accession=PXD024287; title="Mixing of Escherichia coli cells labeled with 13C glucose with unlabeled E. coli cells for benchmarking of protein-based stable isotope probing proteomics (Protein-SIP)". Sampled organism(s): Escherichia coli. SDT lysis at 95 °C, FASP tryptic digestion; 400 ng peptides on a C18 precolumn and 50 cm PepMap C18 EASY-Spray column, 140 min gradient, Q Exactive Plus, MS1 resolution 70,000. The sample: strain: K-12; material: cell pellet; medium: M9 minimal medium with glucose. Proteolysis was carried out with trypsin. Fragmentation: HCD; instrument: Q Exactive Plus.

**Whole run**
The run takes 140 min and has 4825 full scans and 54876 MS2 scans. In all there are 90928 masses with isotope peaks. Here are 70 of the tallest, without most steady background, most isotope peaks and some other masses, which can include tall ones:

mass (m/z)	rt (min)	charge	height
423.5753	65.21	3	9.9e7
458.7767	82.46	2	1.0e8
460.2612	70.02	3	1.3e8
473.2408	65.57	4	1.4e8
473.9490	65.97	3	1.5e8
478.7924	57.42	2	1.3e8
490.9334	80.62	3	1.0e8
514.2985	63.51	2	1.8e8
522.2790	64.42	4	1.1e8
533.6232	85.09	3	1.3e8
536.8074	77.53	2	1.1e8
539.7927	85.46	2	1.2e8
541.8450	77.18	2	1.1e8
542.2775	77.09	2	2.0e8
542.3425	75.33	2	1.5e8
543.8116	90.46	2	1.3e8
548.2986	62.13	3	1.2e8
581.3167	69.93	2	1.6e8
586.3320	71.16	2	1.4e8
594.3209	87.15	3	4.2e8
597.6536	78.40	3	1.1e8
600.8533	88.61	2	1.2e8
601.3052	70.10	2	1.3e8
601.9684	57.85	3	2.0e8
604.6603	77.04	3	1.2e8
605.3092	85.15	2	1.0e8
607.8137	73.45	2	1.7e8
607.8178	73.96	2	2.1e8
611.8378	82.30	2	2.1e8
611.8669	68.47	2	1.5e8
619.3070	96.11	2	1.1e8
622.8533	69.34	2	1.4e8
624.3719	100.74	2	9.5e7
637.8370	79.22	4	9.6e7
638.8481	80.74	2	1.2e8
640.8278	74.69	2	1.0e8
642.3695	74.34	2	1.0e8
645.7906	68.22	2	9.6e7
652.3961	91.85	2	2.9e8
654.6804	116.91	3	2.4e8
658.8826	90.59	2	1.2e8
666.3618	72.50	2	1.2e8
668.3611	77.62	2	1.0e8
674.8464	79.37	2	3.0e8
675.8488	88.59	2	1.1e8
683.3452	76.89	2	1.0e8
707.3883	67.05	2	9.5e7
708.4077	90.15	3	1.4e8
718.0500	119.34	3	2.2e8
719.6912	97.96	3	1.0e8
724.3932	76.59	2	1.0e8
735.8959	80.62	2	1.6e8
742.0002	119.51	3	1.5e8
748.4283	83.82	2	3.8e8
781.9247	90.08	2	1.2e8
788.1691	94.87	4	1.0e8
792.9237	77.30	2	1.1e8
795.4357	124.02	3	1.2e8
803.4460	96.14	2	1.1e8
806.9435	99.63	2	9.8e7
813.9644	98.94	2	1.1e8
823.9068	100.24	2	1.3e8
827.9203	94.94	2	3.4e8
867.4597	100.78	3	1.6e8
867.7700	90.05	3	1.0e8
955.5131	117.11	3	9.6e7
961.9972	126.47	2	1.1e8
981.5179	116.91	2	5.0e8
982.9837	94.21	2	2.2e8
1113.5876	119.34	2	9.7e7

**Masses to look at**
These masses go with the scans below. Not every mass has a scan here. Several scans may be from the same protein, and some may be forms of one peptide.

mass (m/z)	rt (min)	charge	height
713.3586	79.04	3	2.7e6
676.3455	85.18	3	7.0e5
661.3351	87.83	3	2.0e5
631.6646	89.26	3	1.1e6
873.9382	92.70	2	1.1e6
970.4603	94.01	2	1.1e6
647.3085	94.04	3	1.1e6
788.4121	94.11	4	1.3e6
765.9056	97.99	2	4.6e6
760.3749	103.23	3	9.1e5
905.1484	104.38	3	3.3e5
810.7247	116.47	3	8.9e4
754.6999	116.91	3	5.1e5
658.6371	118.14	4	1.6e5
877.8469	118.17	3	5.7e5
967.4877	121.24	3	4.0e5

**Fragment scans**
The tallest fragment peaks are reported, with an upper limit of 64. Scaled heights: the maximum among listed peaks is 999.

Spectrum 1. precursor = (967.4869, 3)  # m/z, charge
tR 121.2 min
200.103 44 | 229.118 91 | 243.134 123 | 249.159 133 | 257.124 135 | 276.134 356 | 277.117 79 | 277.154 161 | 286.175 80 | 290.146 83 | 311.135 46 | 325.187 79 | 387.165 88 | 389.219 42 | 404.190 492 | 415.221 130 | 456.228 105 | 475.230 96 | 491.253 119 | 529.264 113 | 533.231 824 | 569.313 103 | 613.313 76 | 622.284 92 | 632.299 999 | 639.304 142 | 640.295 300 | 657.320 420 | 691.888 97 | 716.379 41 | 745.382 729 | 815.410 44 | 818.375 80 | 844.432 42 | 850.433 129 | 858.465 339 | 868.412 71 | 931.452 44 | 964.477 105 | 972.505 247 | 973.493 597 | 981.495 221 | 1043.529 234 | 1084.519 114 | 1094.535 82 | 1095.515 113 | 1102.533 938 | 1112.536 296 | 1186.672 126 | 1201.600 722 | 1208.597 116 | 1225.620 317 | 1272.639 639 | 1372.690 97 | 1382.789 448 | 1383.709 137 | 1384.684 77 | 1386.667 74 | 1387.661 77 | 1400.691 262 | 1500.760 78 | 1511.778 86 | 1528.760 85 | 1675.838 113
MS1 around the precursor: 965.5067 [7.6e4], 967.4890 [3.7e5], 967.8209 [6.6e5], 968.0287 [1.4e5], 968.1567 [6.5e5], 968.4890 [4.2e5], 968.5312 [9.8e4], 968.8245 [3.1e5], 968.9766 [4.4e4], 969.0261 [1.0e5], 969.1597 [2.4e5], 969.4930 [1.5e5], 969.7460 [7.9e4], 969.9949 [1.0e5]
First choice: TALENQPNLMIFQQAVEDLIVENDR
Confidence: very strong
Assigned peaks:
mz,ion
290.146,y2
404.190,y3
533.231,y4
632.299,y5
745.382,y6
858.465,y7
973.493,y8
1102.533,y9
1201.600,y10
1272.639,y11
1400.691,y12
1528.760,y13
1675.838,y14
286.175,b3
415.221,b4
529.264,b5
657.320,b6
868.412,b8
981.495,b9
1112.536,b10
1225.620,b11
1372.690,b12
1500.760,b13
387.165,y3-NH3
1084.519,y9-H2O
639.304,b6-H2O
640.295,b6-NH3
964.477,b9-NH3
1094.535,b10-H2O
1095.515,b10-NH3
1208.597,b11-NH3
200.103,int(QA)
229.118,int(VE)
243.134,int(LE)
257.124,int(QQ)
276.134,int(FQ)
325.187,int(PNL)
389.219,int(IFQ)
456.228,int(PNLM)
475.230,int(FQQA)
569.313,int(PNLMI)
716.379,int(PNLMIF)

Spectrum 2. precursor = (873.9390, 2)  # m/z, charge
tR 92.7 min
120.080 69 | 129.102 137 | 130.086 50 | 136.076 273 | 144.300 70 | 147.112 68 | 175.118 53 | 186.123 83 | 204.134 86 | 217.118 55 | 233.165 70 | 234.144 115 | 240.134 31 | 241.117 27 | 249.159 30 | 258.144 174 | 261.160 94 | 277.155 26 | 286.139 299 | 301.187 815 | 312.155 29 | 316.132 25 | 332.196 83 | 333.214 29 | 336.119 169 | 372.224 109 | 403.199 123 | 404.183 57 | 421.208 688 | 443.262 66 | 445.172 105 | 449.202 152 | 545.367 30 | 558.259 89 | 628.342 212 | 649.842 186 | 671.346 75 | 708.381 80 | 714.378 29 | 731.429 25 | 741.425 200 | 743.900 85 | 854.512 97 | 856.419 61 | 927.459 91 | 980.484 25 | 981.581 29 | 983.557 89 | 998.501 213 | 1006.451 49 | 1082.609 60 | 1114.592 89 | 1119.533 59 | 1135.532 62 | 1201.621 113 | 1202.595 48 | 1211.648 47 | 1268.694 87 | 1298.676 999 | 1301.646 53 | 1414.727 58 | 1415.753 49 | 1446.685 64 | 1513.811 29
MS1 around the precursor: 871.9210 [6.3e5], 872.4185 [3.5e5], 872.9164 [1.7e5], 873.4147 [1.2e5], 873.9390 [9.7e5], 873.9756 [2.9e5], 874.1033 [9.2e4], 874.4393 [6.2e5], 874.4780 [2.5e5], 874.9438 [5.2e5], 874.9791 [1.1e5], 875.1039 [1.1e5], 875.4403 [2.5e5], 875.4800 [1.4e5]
First choice: DGIGTQIVMESAEQIR
Confidence: weak
Assigned peaks:
mz,ion
175.118,y1
286.139,b3
1202.595,b12
258.144,a3

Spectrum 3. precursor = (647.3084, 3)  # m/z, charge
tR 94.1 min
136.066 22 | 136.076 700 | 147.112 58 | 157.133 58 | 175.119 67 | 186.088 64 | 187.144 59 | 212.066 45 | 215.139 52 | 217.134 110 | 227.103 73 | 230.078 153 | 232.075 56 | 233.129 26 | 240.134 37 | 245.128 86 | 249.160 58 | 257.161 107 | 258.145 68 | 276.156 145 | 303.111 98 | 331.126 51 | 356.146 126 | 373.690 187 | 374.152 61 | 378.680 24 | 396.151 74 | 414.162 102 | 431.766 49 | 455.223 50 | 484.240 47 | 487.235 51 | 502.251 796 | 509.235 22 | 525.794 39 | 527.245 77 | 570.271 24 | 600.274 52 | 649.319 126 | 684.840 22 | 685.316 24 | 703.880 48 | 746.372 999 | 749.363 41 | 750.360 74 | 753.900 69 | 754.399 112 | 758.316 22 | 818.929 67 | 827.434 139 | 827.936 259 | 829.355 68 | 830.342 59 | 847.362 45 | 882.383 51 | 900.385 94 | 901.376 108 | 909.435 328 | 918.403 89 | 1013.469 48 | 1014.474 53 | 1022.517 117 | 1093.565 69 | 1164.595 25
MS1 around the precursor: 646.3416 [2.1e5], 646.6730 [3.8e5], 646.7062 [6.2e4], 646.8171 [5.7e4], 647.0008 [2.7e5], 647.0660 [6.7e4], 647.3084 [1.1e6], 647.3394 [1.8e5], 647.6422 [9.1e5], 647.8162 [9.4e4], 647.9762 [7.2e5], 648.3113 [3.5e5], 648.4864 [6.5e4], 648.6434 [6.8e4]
First choice: DNTTIAC[Carbamidomethyl]AALYPFPEEK
Confidence: very strong
Assigned peaks:
mz,ion
147.112,y1
276.156,y2
502.251,y4
649.319,y5
746.372,y6
373.690,y6++
909.435,y7
455.223,y7++
1022.517,y8
1093.565,y9
1164.595,y10
230.078,b2
331.126,b3
847.362,b8
918.403,b9
258.145,y2-H2O
484.240,y4-H2O
212.066,b2-H2O
414.162,b4-H2O
527.245,b5-H2O
758.316,b7-H2O
829.355,b8-H2O
830.342,b8-NH3
900.385,b9-H2O
901.376,b9-NH3
1013.469,b10-H2O
187.144,int(TI-CO)
215.139,int(TI)
217.134,int(PF-CO)
227.103,int(PE)
232.075,int(AC[Carbamidomethyl])
245.128,int(PF)
303.111,int(AC[Carbamidomethyl]A)
356.146,int(PEE)
374.152,int(AC[Carbamidomethyl]AA)
136.076,immonium Y
1014.474,b10-H2O 13C

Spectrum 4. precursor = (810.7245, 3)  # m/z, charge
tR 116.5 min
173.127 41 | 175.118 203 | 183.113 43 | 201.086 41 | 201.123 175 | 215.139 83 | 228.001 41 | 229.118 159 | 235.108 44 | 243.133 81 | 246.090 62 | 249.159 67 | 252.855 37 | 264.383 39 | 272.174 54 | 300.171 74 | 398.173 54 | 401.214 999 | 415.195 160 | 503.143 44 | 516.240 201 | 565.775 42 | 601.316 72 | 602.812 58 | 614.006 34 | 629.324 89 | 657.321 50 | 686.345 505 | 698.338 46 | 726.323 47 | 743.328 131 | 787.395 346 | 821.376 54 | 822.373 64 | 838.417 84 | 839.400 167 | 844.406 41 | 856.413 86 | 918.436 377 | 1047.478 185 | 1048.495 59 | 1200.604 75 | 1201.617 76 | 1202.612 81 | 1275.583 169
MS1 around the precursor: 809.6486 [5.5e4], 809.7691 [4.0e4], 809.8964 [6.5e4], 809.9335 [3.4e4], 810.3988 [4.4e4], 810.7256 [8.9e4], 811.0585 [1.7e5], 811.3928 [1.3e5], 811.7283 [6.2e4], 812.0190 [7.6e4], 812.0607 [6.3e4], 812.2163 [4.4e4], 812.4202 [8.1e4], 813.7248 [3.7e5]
First choice: SANENNLIWIDLEMTGLDPER
Confidence: very strong
Assigned peaks:
mz,ion
175.118,y1
401.214,y3
516.240,y4
629.324,y5
686.345,y6
787.395,y7
918.436,y8
1047.478,y9
1275.583,y11
743.328,b7
856.413,b8
201.123,int(ID-CO)
215.139,int(LE-CO)
229.118,int(ID)
243.133,int(LE)
272.174,int(IW-CO)
300.171,int(IW)
415.195,int(WID)

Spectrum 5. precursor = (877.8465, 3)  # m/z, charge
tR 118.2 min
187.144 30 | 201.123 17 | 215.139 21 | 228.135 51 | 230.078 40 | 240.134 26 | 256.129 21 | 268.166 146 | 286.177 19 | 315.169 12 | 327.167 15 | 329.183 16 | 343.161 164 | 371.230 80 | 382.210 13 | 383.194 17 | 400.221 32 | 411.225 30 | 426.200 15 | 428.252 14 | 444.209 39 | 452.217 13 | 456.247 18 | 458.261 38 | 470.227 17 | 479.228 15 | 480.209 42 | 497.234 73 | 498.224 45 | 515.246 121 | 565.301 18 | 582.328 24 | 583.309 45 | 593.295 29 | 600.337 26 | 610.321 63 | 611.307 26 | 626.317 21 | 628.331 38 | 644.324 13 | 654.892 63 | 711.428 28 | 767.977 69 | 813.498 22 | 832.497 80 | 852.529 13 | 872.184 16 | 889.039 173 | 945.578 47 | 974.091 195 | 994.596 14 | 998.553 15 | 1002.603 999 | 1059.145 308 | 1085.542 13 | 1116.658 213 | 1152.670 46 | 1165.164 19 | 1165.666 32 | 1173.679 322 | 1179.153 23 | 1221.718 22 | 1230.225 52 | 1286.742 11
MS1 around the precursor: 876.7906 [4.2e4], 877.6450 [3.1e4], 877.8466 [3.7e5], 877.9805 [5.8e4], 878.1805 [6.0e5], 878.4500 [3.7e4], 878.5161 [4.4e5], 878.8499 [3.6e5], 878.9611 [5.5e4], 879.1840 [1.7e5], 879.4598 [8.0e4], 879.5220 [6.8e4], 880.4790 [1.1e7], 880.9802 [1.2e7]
First choice: ATINDIGGILELIRPLEQQGILVR
Confidence: very strong
Assigned peaks:
mz,ion
813.498,y7
1152.670,y10
654.892,y11++
711.428,y12++
767.977,y13++
832.497,y14++
889.039,y15++
945.578,y16++
974.091,y17++
1002.603,y18++
1059.145,y19++
1116.658,y20++
1173.679,y21++
1230.225,y22++
286.177,b3
400.221,b4
515.246,b5
628.331,b6
1165.164,y21-NH3++
1221.718,y22-NH3++
268.166,b3-H2O
382.210,b4-H2O
383.194,b4-NH3
497.234,b5-H2O
498.224,b5-NH3
610.321,b6-H2O
611.307,b6-NH3
600.337,a6
187.144,int(TI-CO)
215.139,int(TI)
228.135,int(IN)
230.078,int(ND)
329.183,int(TIN)
343.161,int(IND)
444.209,int(TIND)
456.247,int(INDI)
1165.666,y21-NH3++ 13C

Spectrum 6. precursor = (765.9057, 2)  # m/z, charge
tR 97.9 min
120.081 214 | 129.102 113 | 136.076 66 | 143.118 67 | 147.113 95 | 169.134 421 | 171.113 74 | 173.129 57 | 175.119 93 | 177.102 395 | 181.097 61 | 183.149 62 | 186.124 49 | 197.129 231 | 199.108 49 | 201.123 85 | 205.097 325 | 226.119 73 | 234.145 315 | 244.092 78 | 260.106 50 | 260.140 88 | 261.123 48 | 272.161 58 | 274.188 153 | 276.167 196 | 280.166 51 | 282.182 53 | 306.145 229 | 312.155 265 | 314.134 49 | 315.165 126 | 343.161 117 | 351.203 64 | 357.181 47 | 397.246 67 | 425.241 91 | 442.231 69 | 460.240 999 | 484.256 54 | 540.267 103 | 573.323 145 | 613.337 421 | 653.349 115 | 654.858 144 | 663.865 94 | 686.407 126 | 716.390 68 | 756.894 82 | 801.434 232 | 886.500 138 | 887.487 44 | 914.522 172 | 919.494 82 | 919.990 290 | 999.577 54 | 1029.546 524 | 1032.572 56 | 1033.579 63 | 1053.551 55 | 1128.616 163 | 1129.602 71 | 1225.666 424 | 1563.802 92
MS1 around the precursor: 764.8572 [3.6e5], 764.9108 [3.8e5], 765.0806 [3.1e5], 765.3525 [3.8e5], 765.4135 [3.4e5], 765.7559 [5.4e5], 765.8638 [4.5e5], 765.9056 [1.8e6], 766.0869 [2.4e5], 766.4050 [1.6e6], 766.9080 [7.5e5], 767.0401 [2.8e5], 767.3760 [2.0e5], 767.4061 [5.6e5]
First choice: GFTPVDIDLLPESK
Confidence: very strong
Assigned peaks:
mz,ion
147.113,y1
234.145,y2
460.240,y4
573.323,y5
686.407,y6
801.434,y7
914.522,y8
1029.546,y9
1128.616,y10
1225.666,y11
613.337,y11++
663.865,y12++
205.097,b2
306.145,b3
129.102,y1-H2O
442.231,y4-H2O
654.858,y12-H2O++
484.256,b5-H2O
177.102,a2
756.894,precursor-H2O++
169.134,int(PV-CO)
171.113,int(TP-CO)
181.097,int(TP-H2O)
197.129,int(PV)
199.108,int(TP)
312.155,int(PVD)
314.134,int(PES)
425.241,int(PVDI)
540.267,int(PVDID)
653.349,int(PVDIDL)
120.081,immonium F

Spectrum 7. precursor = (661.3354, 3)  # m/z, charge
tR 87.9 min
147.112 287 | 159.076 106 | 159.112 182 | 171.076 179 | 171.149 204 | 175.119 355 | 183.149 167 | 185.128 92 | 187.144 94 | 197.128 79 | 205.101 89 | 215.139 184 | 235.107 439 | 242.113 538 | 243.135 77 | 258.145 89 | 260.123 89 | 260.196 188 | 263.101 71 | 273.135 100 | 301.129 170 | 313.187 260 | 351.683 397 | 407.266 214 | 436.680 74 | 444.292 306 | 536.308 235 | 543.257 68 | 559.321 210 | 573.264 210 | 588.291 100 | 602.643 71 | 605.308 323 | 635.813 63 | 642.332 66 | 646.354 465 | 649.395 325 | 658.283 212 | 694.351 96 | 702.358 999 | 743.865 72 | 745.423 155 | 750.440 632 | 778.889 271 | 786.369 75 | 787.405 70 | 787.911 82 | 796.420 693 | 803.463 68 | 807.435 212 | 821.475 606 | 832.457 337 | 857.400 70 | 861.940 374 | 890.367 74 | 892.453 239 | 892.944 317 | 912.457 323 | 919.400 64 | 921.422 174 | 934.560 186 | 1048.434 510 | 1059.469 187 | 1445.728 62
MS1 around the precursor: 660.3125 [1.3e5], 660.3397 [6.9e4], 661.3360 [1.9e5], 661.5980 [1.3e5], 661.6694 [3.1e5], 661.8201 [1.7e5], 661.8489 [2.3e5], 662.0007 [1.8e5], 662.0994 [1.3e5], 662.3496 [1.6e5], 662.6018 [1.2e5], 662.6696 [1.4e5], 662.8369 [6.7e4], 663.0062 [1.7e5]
First choice: ASTMGDREAELATLEFLK
Confidence: very strong
Assigned peaks:
mz,ion
147.112,y1
260.196,y2
407.266,y3
536.308,y4
649.395,y5
750.440,y6
821.475,y7
934.560,y8
796.420,y14++
861.940,y15++
912.457,y16++
159.076,b2
260.123,b3
919.400,b9
1048.434,b10
803.463,y7-H2O
787.405,y14-H2O++
787.911,y14-NH3++
242.113,b3-H2O
185.128,int(LA)
187.144,int(TL-CO)
197.128,int(TL-H2O)
215.139,int(TL)
243.135,int(EL)

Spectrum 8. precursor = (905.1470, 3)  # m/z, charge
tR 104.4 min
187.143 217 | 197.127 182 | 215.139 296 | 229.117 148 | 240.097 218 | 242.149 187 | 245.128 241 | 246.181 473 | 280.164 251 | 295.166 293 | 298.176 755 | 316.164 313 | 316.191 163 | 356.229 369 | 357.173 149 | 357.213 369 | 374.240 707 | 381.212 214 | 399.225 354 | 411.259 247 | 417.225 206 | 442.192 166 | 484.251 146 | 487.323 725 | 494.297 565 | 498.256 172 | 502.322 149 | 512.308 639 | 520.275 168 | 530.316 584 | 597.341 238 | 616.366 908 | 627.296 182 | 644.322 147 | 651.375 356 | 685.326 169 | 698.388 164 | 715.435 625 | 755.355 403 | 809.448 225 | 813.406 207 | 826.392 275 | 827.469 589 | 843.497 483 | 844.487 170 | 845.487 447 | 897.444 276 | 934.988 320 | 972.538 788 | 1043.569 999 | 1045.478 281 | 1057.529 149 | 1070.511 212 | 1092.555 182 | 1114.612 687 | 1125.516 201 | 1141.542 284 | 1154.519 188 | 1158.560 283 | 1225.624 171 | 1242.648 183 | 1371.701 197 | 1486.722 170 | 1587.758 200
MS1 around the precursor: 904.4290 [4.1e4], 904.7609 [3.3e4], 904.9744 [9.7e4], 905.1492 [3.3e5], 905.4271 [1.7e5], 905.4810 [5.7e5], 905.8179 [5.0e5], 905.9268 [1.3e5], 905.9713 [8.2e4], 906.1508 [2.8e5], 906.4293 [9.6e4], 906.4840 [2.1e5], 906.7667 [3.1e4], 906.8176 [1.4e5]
First choice: LTTLTPFAPALTDEQAAEQVEIQVK
Confidence: very strong
Assigned peaks:
mz,ion
246.181,y2
374.240,y3
487.323,y4
616.366,y5
715.435,y6
843.497,y7
972.538,y8
1043.569,y9
1114.612,y10
1242.648,y11
1371.701,y12
1486.722,y13
1587.758,y14
934.988,y17++
1092.555,y20++
215.139,b2
316.191,b3
530.316,b5
845.487,b8
356.229,y3-H2O
357.213,y3-NH3
1225.624,y11-NH3
197.127,b2-H2O
298.176,b3-H2O
411.259,b4-H2O
512.308,b5-H2O
827.469,b8-H2O
187.143,a2
502.322,a5
229.117,int(VE)
242.149,int(IQ)
245.128,int(PF)
316.164,int(PFA)
498.256,int(PALTD)
597.341,int(PFAPAL)
627.296,int(PALTDE)
Another precursor seems to contribute: TPGGEVEFEVIKVEYL (2+), giving y2 295.166, b5 442.192, y5 651.375, b10 1045.478, b11 1158.560

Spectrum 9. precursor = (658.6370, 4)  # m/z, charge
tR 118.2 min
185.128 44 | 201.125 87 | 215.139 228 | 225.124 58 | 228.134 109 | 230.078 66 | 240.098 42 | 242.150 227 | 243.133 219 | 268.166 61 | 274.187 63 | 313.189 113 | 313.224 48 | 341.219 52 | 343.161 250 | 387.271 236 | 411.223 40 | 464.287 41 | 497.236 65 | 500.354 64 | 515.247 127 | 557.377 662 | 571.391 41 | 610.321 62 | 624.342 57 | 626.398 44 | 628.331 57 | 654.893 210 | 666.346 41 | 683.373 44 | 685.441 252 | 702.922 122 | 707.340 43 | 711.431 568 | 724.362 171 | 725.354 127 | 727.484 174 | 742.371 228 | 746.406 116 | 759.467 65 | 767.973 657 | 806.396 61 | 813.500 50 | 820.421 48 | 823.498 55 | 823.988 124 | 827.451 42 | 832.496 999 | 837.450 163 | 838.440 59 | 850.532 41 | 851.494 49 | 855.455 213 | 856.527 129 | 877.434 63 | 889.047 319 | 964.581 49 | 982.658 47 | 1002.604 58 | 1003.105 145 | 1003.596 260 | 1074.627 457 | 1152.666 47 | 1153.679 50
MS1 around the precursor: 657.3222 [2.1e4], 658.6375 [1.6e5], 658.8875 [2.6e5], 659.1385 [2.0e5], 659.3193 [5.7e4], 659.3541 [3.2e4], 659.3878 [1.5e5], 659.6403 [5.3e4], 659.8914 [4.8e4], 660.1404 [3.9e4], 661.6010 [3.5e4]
The same neutral mass as scan 5, in a different charge state and at about the same time. Recurring here: that scan's y7, y10, y11++, y12++, y13++, y14++, y15++ and y18++.
First choice: ATINDIGGILELIRPLEQQGILVR
Confidence: very strong
Assigned peaks:
mz,ion
274.187,y2
387.271,y3
500.354,y4
557.377,y5
685.441,y6
813.500,y7
1152.666,y10
654.893,y11++
711.431,y12++
767.973,y13++
832.496,y14++
889.047,y15++
1002.604,y18++
515.247,b5
628.331,b6
742.371,b8
855.455,b9
702.922,y12-NH3++
759.467,y13-NH3++
823.498,y14-H2O++
823.988,y14-NH3++
268.166,b3-H2O
497.236,b5-H2O
610.321,b6-H2O
724.362,b8-H2O
725.354,b8-NH3
837.450,b9-H2O
838.440,b9-NH3
215.139,int(TI)
225.124,int(LE-H2O)
228.134,int(IN)
230.078,int(ND)
243.133,int(LE)
341.219,int(IGGI)
343.161,int(IND)
1153.679,y10 13C

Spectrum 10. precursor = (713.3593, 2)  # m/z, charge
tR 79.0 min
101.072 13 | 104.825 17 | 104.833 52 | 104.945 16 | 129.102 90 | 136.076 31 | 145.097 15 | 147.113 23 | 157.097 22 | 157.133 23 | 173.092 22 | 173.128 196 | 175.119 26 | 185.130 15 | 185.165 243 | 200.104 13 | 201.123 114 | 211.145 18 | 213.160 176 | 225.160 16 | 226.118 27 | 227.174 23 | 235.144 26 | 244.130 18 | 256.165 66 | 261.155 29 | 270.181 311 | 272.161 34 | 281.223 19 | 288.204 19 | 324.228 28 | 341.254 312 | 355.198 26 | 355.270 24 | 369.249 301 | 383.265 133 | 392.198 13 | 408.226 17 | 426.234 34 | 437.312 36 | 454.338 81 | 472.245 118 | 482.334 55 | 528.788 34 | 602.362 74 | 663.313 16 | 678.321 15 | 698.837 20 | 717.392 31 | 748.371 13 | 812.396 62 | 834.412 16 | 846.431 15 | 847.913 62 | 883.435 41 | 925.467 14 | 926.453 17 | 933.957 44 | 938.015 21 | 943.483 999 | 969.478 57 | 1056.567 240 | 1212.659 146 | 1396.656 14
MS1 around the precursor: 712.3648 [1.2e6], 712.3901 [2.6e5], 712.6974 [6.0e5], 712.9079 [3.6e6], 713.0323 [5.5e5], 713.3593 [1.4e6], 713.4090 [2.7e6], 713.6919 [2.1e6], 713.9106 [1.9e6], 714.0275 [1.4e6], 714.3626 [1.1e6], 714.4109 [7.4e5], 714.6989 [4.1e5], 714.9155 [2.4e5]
First choice: LSAIDNEIHNSGR
Confidence: weak
Assigned peaks:
mz,ion
175.119,y1
812.396,y7
201.123,b2
272.161,b3
173.128,a2
Another precursor seems to contribute: LVGVIPEDQSVLR (2+), giving b2 213.160, b3 270.181, y2 288.204, b4 369.249, b5 482.334, y5 602.362, y6 717.392, y7 846.431, y8 943.483, y9 1056.567, y11 1212.659

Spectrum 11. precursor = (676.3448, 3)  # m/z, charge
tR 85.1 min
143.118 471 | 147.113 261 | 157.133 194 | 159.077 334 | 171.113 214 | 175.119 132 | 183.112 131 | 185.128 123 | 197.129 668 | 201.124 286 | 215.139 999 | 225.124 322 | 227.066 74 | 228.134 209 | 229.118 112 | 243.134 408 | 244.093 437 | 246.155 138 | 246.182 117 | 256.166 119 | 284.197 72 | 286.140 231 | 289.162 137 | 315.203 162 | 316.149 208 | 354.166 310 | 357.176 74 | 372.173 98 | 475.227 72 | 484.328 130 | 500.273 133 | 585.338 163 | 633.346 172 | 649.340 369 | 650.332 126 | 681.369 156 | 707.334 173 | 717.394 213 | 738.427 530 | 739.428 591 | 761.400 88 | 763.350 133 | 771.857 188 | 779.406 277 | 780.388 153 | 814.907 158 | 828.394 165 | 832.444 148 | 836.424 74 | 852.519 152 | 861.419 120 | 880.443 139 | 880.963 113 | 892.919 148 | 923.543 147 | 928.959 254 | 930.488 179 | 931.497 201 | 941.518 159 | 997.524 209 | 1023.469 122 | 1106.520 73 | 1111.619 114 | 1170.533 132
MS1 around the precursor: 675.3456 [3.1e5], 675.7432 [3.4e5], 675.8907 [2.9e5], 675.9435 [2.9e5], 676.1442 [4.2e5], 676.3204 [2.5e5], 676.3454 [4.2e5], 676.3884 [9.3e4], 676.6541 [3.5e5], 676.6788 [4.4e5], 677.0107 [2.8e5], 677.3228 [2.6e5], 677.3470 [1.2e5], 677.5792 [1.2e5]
First choice: AVDLSAEKYC[Carbamidomethyl]SVALMLEK
Confidence: weak
Assigned peaks:
mz,ion
147.113,y1
814.907,y14++
928.959,y16++
171.113,b2
286.140,b3
143.118,a2

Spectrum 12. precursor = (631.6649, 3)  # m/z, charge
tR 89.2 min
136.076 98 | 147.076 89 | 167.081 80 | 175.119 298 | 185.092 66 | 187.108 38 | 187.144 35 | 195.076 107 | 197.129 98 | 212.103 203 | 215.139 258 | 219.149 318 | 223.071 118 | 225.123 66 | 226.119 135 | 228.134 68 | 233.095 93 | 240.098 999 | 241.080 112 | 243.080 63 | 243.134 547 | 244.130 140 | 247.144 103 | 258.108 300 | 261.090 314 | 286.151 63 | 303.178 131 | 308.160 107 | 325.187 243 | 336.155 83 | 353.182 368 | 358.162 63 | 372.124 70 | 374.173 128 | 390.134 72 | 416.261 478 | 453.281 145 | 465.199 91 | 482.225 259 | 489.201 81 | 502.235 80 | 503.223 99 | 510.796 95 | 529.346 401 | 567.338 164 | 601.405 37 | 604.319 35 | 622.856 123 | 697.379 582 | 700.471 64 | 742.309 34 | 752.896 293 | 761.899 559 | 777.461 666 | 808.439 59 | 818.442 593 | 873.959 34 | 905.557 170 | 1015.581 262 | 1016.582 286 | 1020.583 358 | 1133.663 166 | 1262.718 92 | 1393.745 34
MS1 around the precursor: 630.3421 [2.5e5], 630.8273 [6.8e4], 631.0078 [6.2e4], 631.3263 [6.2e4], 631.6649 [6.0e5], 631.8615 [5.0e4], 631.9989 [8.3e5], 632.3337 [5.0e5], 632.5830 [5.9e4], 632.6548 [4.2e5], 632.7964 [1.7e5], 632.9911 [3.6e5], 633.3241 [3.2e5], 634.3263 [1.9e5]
First choice: EQLEMEIDKFTIIQR
Confidence: very strong
Assigned peaks:
mz,ion
175.119,y1
303.178,y2
416.261,y3
529.346,y4
777.461,y6
905.557,y7
453.281,y7++
1020.583,y8
510.796,y8++
1133.663,y9
567.338,y9++
1262.718,y10
1393.745,y11
697.379,y11++
761.899,y12++
818.442,y13++
258.108,b2
286.151,y2-NH3
622.856,y10-H2O++
752.896,y12-H2O++
873.959,y14-NH3++
240.098,b2-H2O
241.080,b2-NH3
353.182,b3-H2O
482.225,b4-H2O
742.309,b6-H2O
187.144,int(TI-CO)
197.129,int(TI-H2O)
215.139,int(TI)
225.123,int(LE-H2O)
233.095,int(EM-CO)
243.080,int(EM-H2O)
243.134,int(LE)
244.130,int(DK)
261.090,int(EM)
358.162,int(EID)
372.124,int(EME-H2O)
374.173,int(LEM)
390.134,int(EME)
489.201,int(MEID)
502.235,int(QLEM)

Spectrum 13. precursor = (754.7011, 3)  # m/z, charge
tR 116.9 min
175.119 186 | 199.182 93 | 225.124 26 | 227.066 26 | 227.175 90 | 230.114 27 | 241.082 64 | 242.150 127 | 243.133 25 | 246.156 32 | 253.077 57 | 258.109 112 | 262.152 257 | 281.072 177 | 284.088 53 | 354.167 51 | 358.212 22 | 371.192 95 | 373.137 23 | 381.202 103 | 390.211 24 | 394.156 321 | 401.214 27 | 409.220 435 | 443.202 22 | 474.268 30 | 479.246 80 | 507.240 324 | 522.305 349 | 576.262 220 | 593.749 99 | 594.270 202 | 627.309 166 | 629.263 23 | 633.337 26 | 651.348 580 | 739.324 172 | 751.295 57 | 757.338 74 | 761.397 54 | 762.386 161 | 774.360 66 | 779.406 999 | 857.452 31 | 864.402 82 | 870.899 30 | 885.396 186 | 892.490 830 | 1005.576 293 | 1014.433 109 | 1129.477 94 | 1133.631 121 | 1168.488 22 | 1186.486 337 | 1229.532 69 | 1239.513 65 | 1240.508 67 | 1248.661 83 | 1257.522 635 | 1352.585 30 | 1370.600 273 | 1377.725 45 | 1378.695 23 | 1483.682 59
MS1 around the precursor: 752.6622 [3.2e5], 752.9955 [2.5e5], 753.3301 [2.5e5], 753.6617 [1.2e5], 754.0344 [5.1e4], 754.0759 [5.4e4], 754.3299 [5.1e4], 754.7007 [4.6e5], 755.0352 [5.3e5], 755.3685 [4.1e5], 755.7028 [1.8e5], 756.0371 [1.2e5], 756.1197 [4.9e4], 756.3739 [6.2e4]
First choice: C[Pyro-carbamidomethyl]HLISYQEDGALLQELFSR
Confidence: moderate
Assigned peaks:
mz,ion
175.119,y1
262.152,y2
409.220,y3
522.305,y4
651.348,y5
779.406,y6
390.211,y6++
892.490,y7
1005.576,y8
1133.631,y10
1248.661,y11
281.072,b2
394.156,b3
507.240,b4
594.270,b5
757.338,b6
885.396,b7
443.202,b7++
1014.433,b8
1129.477,b9
1186.486,b10
593.749,b10++
1257.522,b11
629.263,b11++
1370.600,b12
1483.682,b13
870.899,b15++
633.337,y5-H2O
761.397,y6-H2O
762.386,y6-NH3
381.202,y6-H2O++
576.262,b5-H2O
739.324,b6-H2O
1168.488,b10-H2O
1239.513,b11-H2O
1240.508,b11-NH3
1352.585,b12-H2O
253.077,a2
479.246,a4
1229.532,a11
199.182,int(LI-CO)
225.124,int(EL-H2O)
227.175,int(LI)
230.114,int(QE-CO)
242.150,int(LQ)
243.133,int(EL)
258.109,int(QE)
371.192,int(LQE)
373.137,int(QED)

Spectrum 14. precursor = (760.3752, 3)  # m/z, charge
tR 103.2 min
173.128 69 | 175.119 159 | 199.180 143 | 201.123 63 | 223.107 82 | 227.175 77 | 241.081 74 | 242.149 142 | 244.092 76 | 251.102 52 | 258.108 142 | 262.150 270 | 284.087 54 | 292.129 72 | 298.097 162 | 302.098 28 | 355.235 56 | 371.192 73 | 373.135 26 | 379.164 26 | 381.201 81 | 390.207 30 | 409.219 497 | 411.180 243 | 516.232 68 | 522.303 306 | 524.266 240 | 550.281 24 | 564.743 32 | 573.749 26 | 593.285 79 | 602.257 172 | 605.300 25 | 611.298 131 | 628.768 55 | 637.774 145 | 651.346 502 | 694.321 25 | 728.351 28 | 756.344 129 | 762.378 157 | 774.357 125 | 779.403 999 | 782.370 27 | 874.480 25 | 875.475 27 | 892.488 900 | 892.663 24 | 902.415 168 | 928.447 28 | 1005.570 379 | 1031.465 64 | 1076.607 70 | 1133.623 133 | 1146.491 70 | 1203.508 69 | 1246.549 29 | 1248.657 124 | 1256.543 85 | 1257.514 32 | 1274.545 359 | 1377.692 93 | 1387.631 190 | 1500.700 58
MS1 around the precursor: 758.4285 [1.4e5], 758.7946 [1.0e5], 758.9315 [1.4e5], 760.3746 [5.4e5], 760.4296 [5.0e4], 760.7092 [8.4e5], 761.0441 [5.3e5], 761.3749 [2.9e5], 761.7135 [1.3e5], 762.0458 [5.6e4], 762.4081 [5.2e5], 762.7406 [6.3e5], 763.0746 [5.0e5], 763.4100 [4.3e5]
First choice: C[Carbamidomethyl]HLISYQEDGALLQELFSR
Confidence: very strong
Assigned peaks:
mz,ion
175.119,y1
262.150,y2
409.219,y3
522.303,y4
651.346,y5
779.403,y6
390.207,y6++
892.488,y7
1005.570,y8
1076.607,y9
1133.623,y10
1248.657,y11
1377.692,y12
298.097,b2
411.180,b3
524.266,b4
611.298,b5
774.357,b6
902.415,b7
1031.465,b8
516.232,b8++
1146.491,b9
573.749,b9++
1203.508,b10
602.257,b10++
1274.545,b11
637.774,b11++
1387.631,b12
694.321,b12++
1500.700,b13
762.378,y6-NH3
381.201,y6-H2O++
874.480,y7-H2O
593.285,b5-H2O
756.344,b6-H2O
564.743,b9-H2O++
1256.543,b11-H2O
1257.514,b11-NH3
628.768,b11-H2O++
1246.549,a11
173.128,int(IS-CO)
199.180,int(LI-CO)
201.123,int(IS)
223.107,int(SY-CO)
227.175,int(LI)
242.149,int(LQ)
244.092,int(DGA)
251.102,int(SY)
258.108,int(QE)
284.087,int(EDG-H2O)
292.129,int(YQ)
302.098,int(EDG)
355.235,int(LLQ)
371.192,int(LQE)
373.135,int(QED)

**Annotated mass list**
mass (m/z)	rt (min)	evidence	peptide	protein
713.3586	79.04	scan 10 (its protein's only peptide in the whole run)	LSAIDNEIHNSGR (only a guess)	ygfI, if the peptide is right (rests on one peptide)
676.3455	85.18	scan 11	AVDLSAEKYC[Carbamidomethyl]SVALMLEK (uncertain)	yhfA, if the peptide is right
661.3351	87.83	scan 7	ASTMGDREAELATLEFLK	orn
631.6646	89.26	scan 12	EQLEMEIDKFTIIQR	argA
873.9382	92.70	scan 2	DGIGTQIVMESAEQIR (uncertain)	argA, if the peptide is right
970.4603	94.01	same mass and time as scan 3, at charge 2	DNTTIAC[Carbamidomethyl]AALYPFPEEK	argA
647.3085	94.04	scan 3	DNTTIAC[Carbamidomethyl]AALYPFPEEK	argA
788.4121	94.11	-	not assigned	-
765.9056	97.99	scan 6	GFTPVDIDLLPESK	argA
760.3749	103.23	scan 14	C[Carbamidomethyl]HLISYQEDGALLQELFSR	argA
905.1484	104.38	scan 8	LTTLTPFAPALTDEQAAEQVEIQVK	mnmG
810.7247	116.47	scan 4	SANENNLIWIDLEMTGLDPER	orn
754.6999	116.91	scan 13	C[Pyro-carbamidomethyl]HLISYQEDGALLQELFSR (uncertain)	argA, if the peptide is right
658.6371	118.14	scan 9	ATINDIGGILELIRPLEQQGILVR	argA
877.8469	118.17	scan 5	ATINDIGGILELIRPLEQQGILVR	argA
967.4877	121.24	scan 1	TALENQPNLMIFQQAVEDLIVENDR	mnmG

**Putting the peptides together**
- Scans 1 and 8: 2 peptides of tRNA uridine 5-carboxymethylaminomethyl modification enzyme MnmG (mnmG, Q8XAY0). These scans cover residues 110-134 and 523-547 of its 629 residues.
- Scans 3, 5, 6, 9, 12 and 14: 5 peptides of Amino-acid acetyltransferase (argA, P0A6C7). These scans cover residues 265-283, 301-324, 328-359 and 412-425 of its 443 residues. Scans 2 and 13 may belong here too.
- Scans 4 and 7: 2 peptides of Oligoribonuclease (orn, Q8XDP0). These scans cover residues 2-22 and 77-94 of its 181 residues.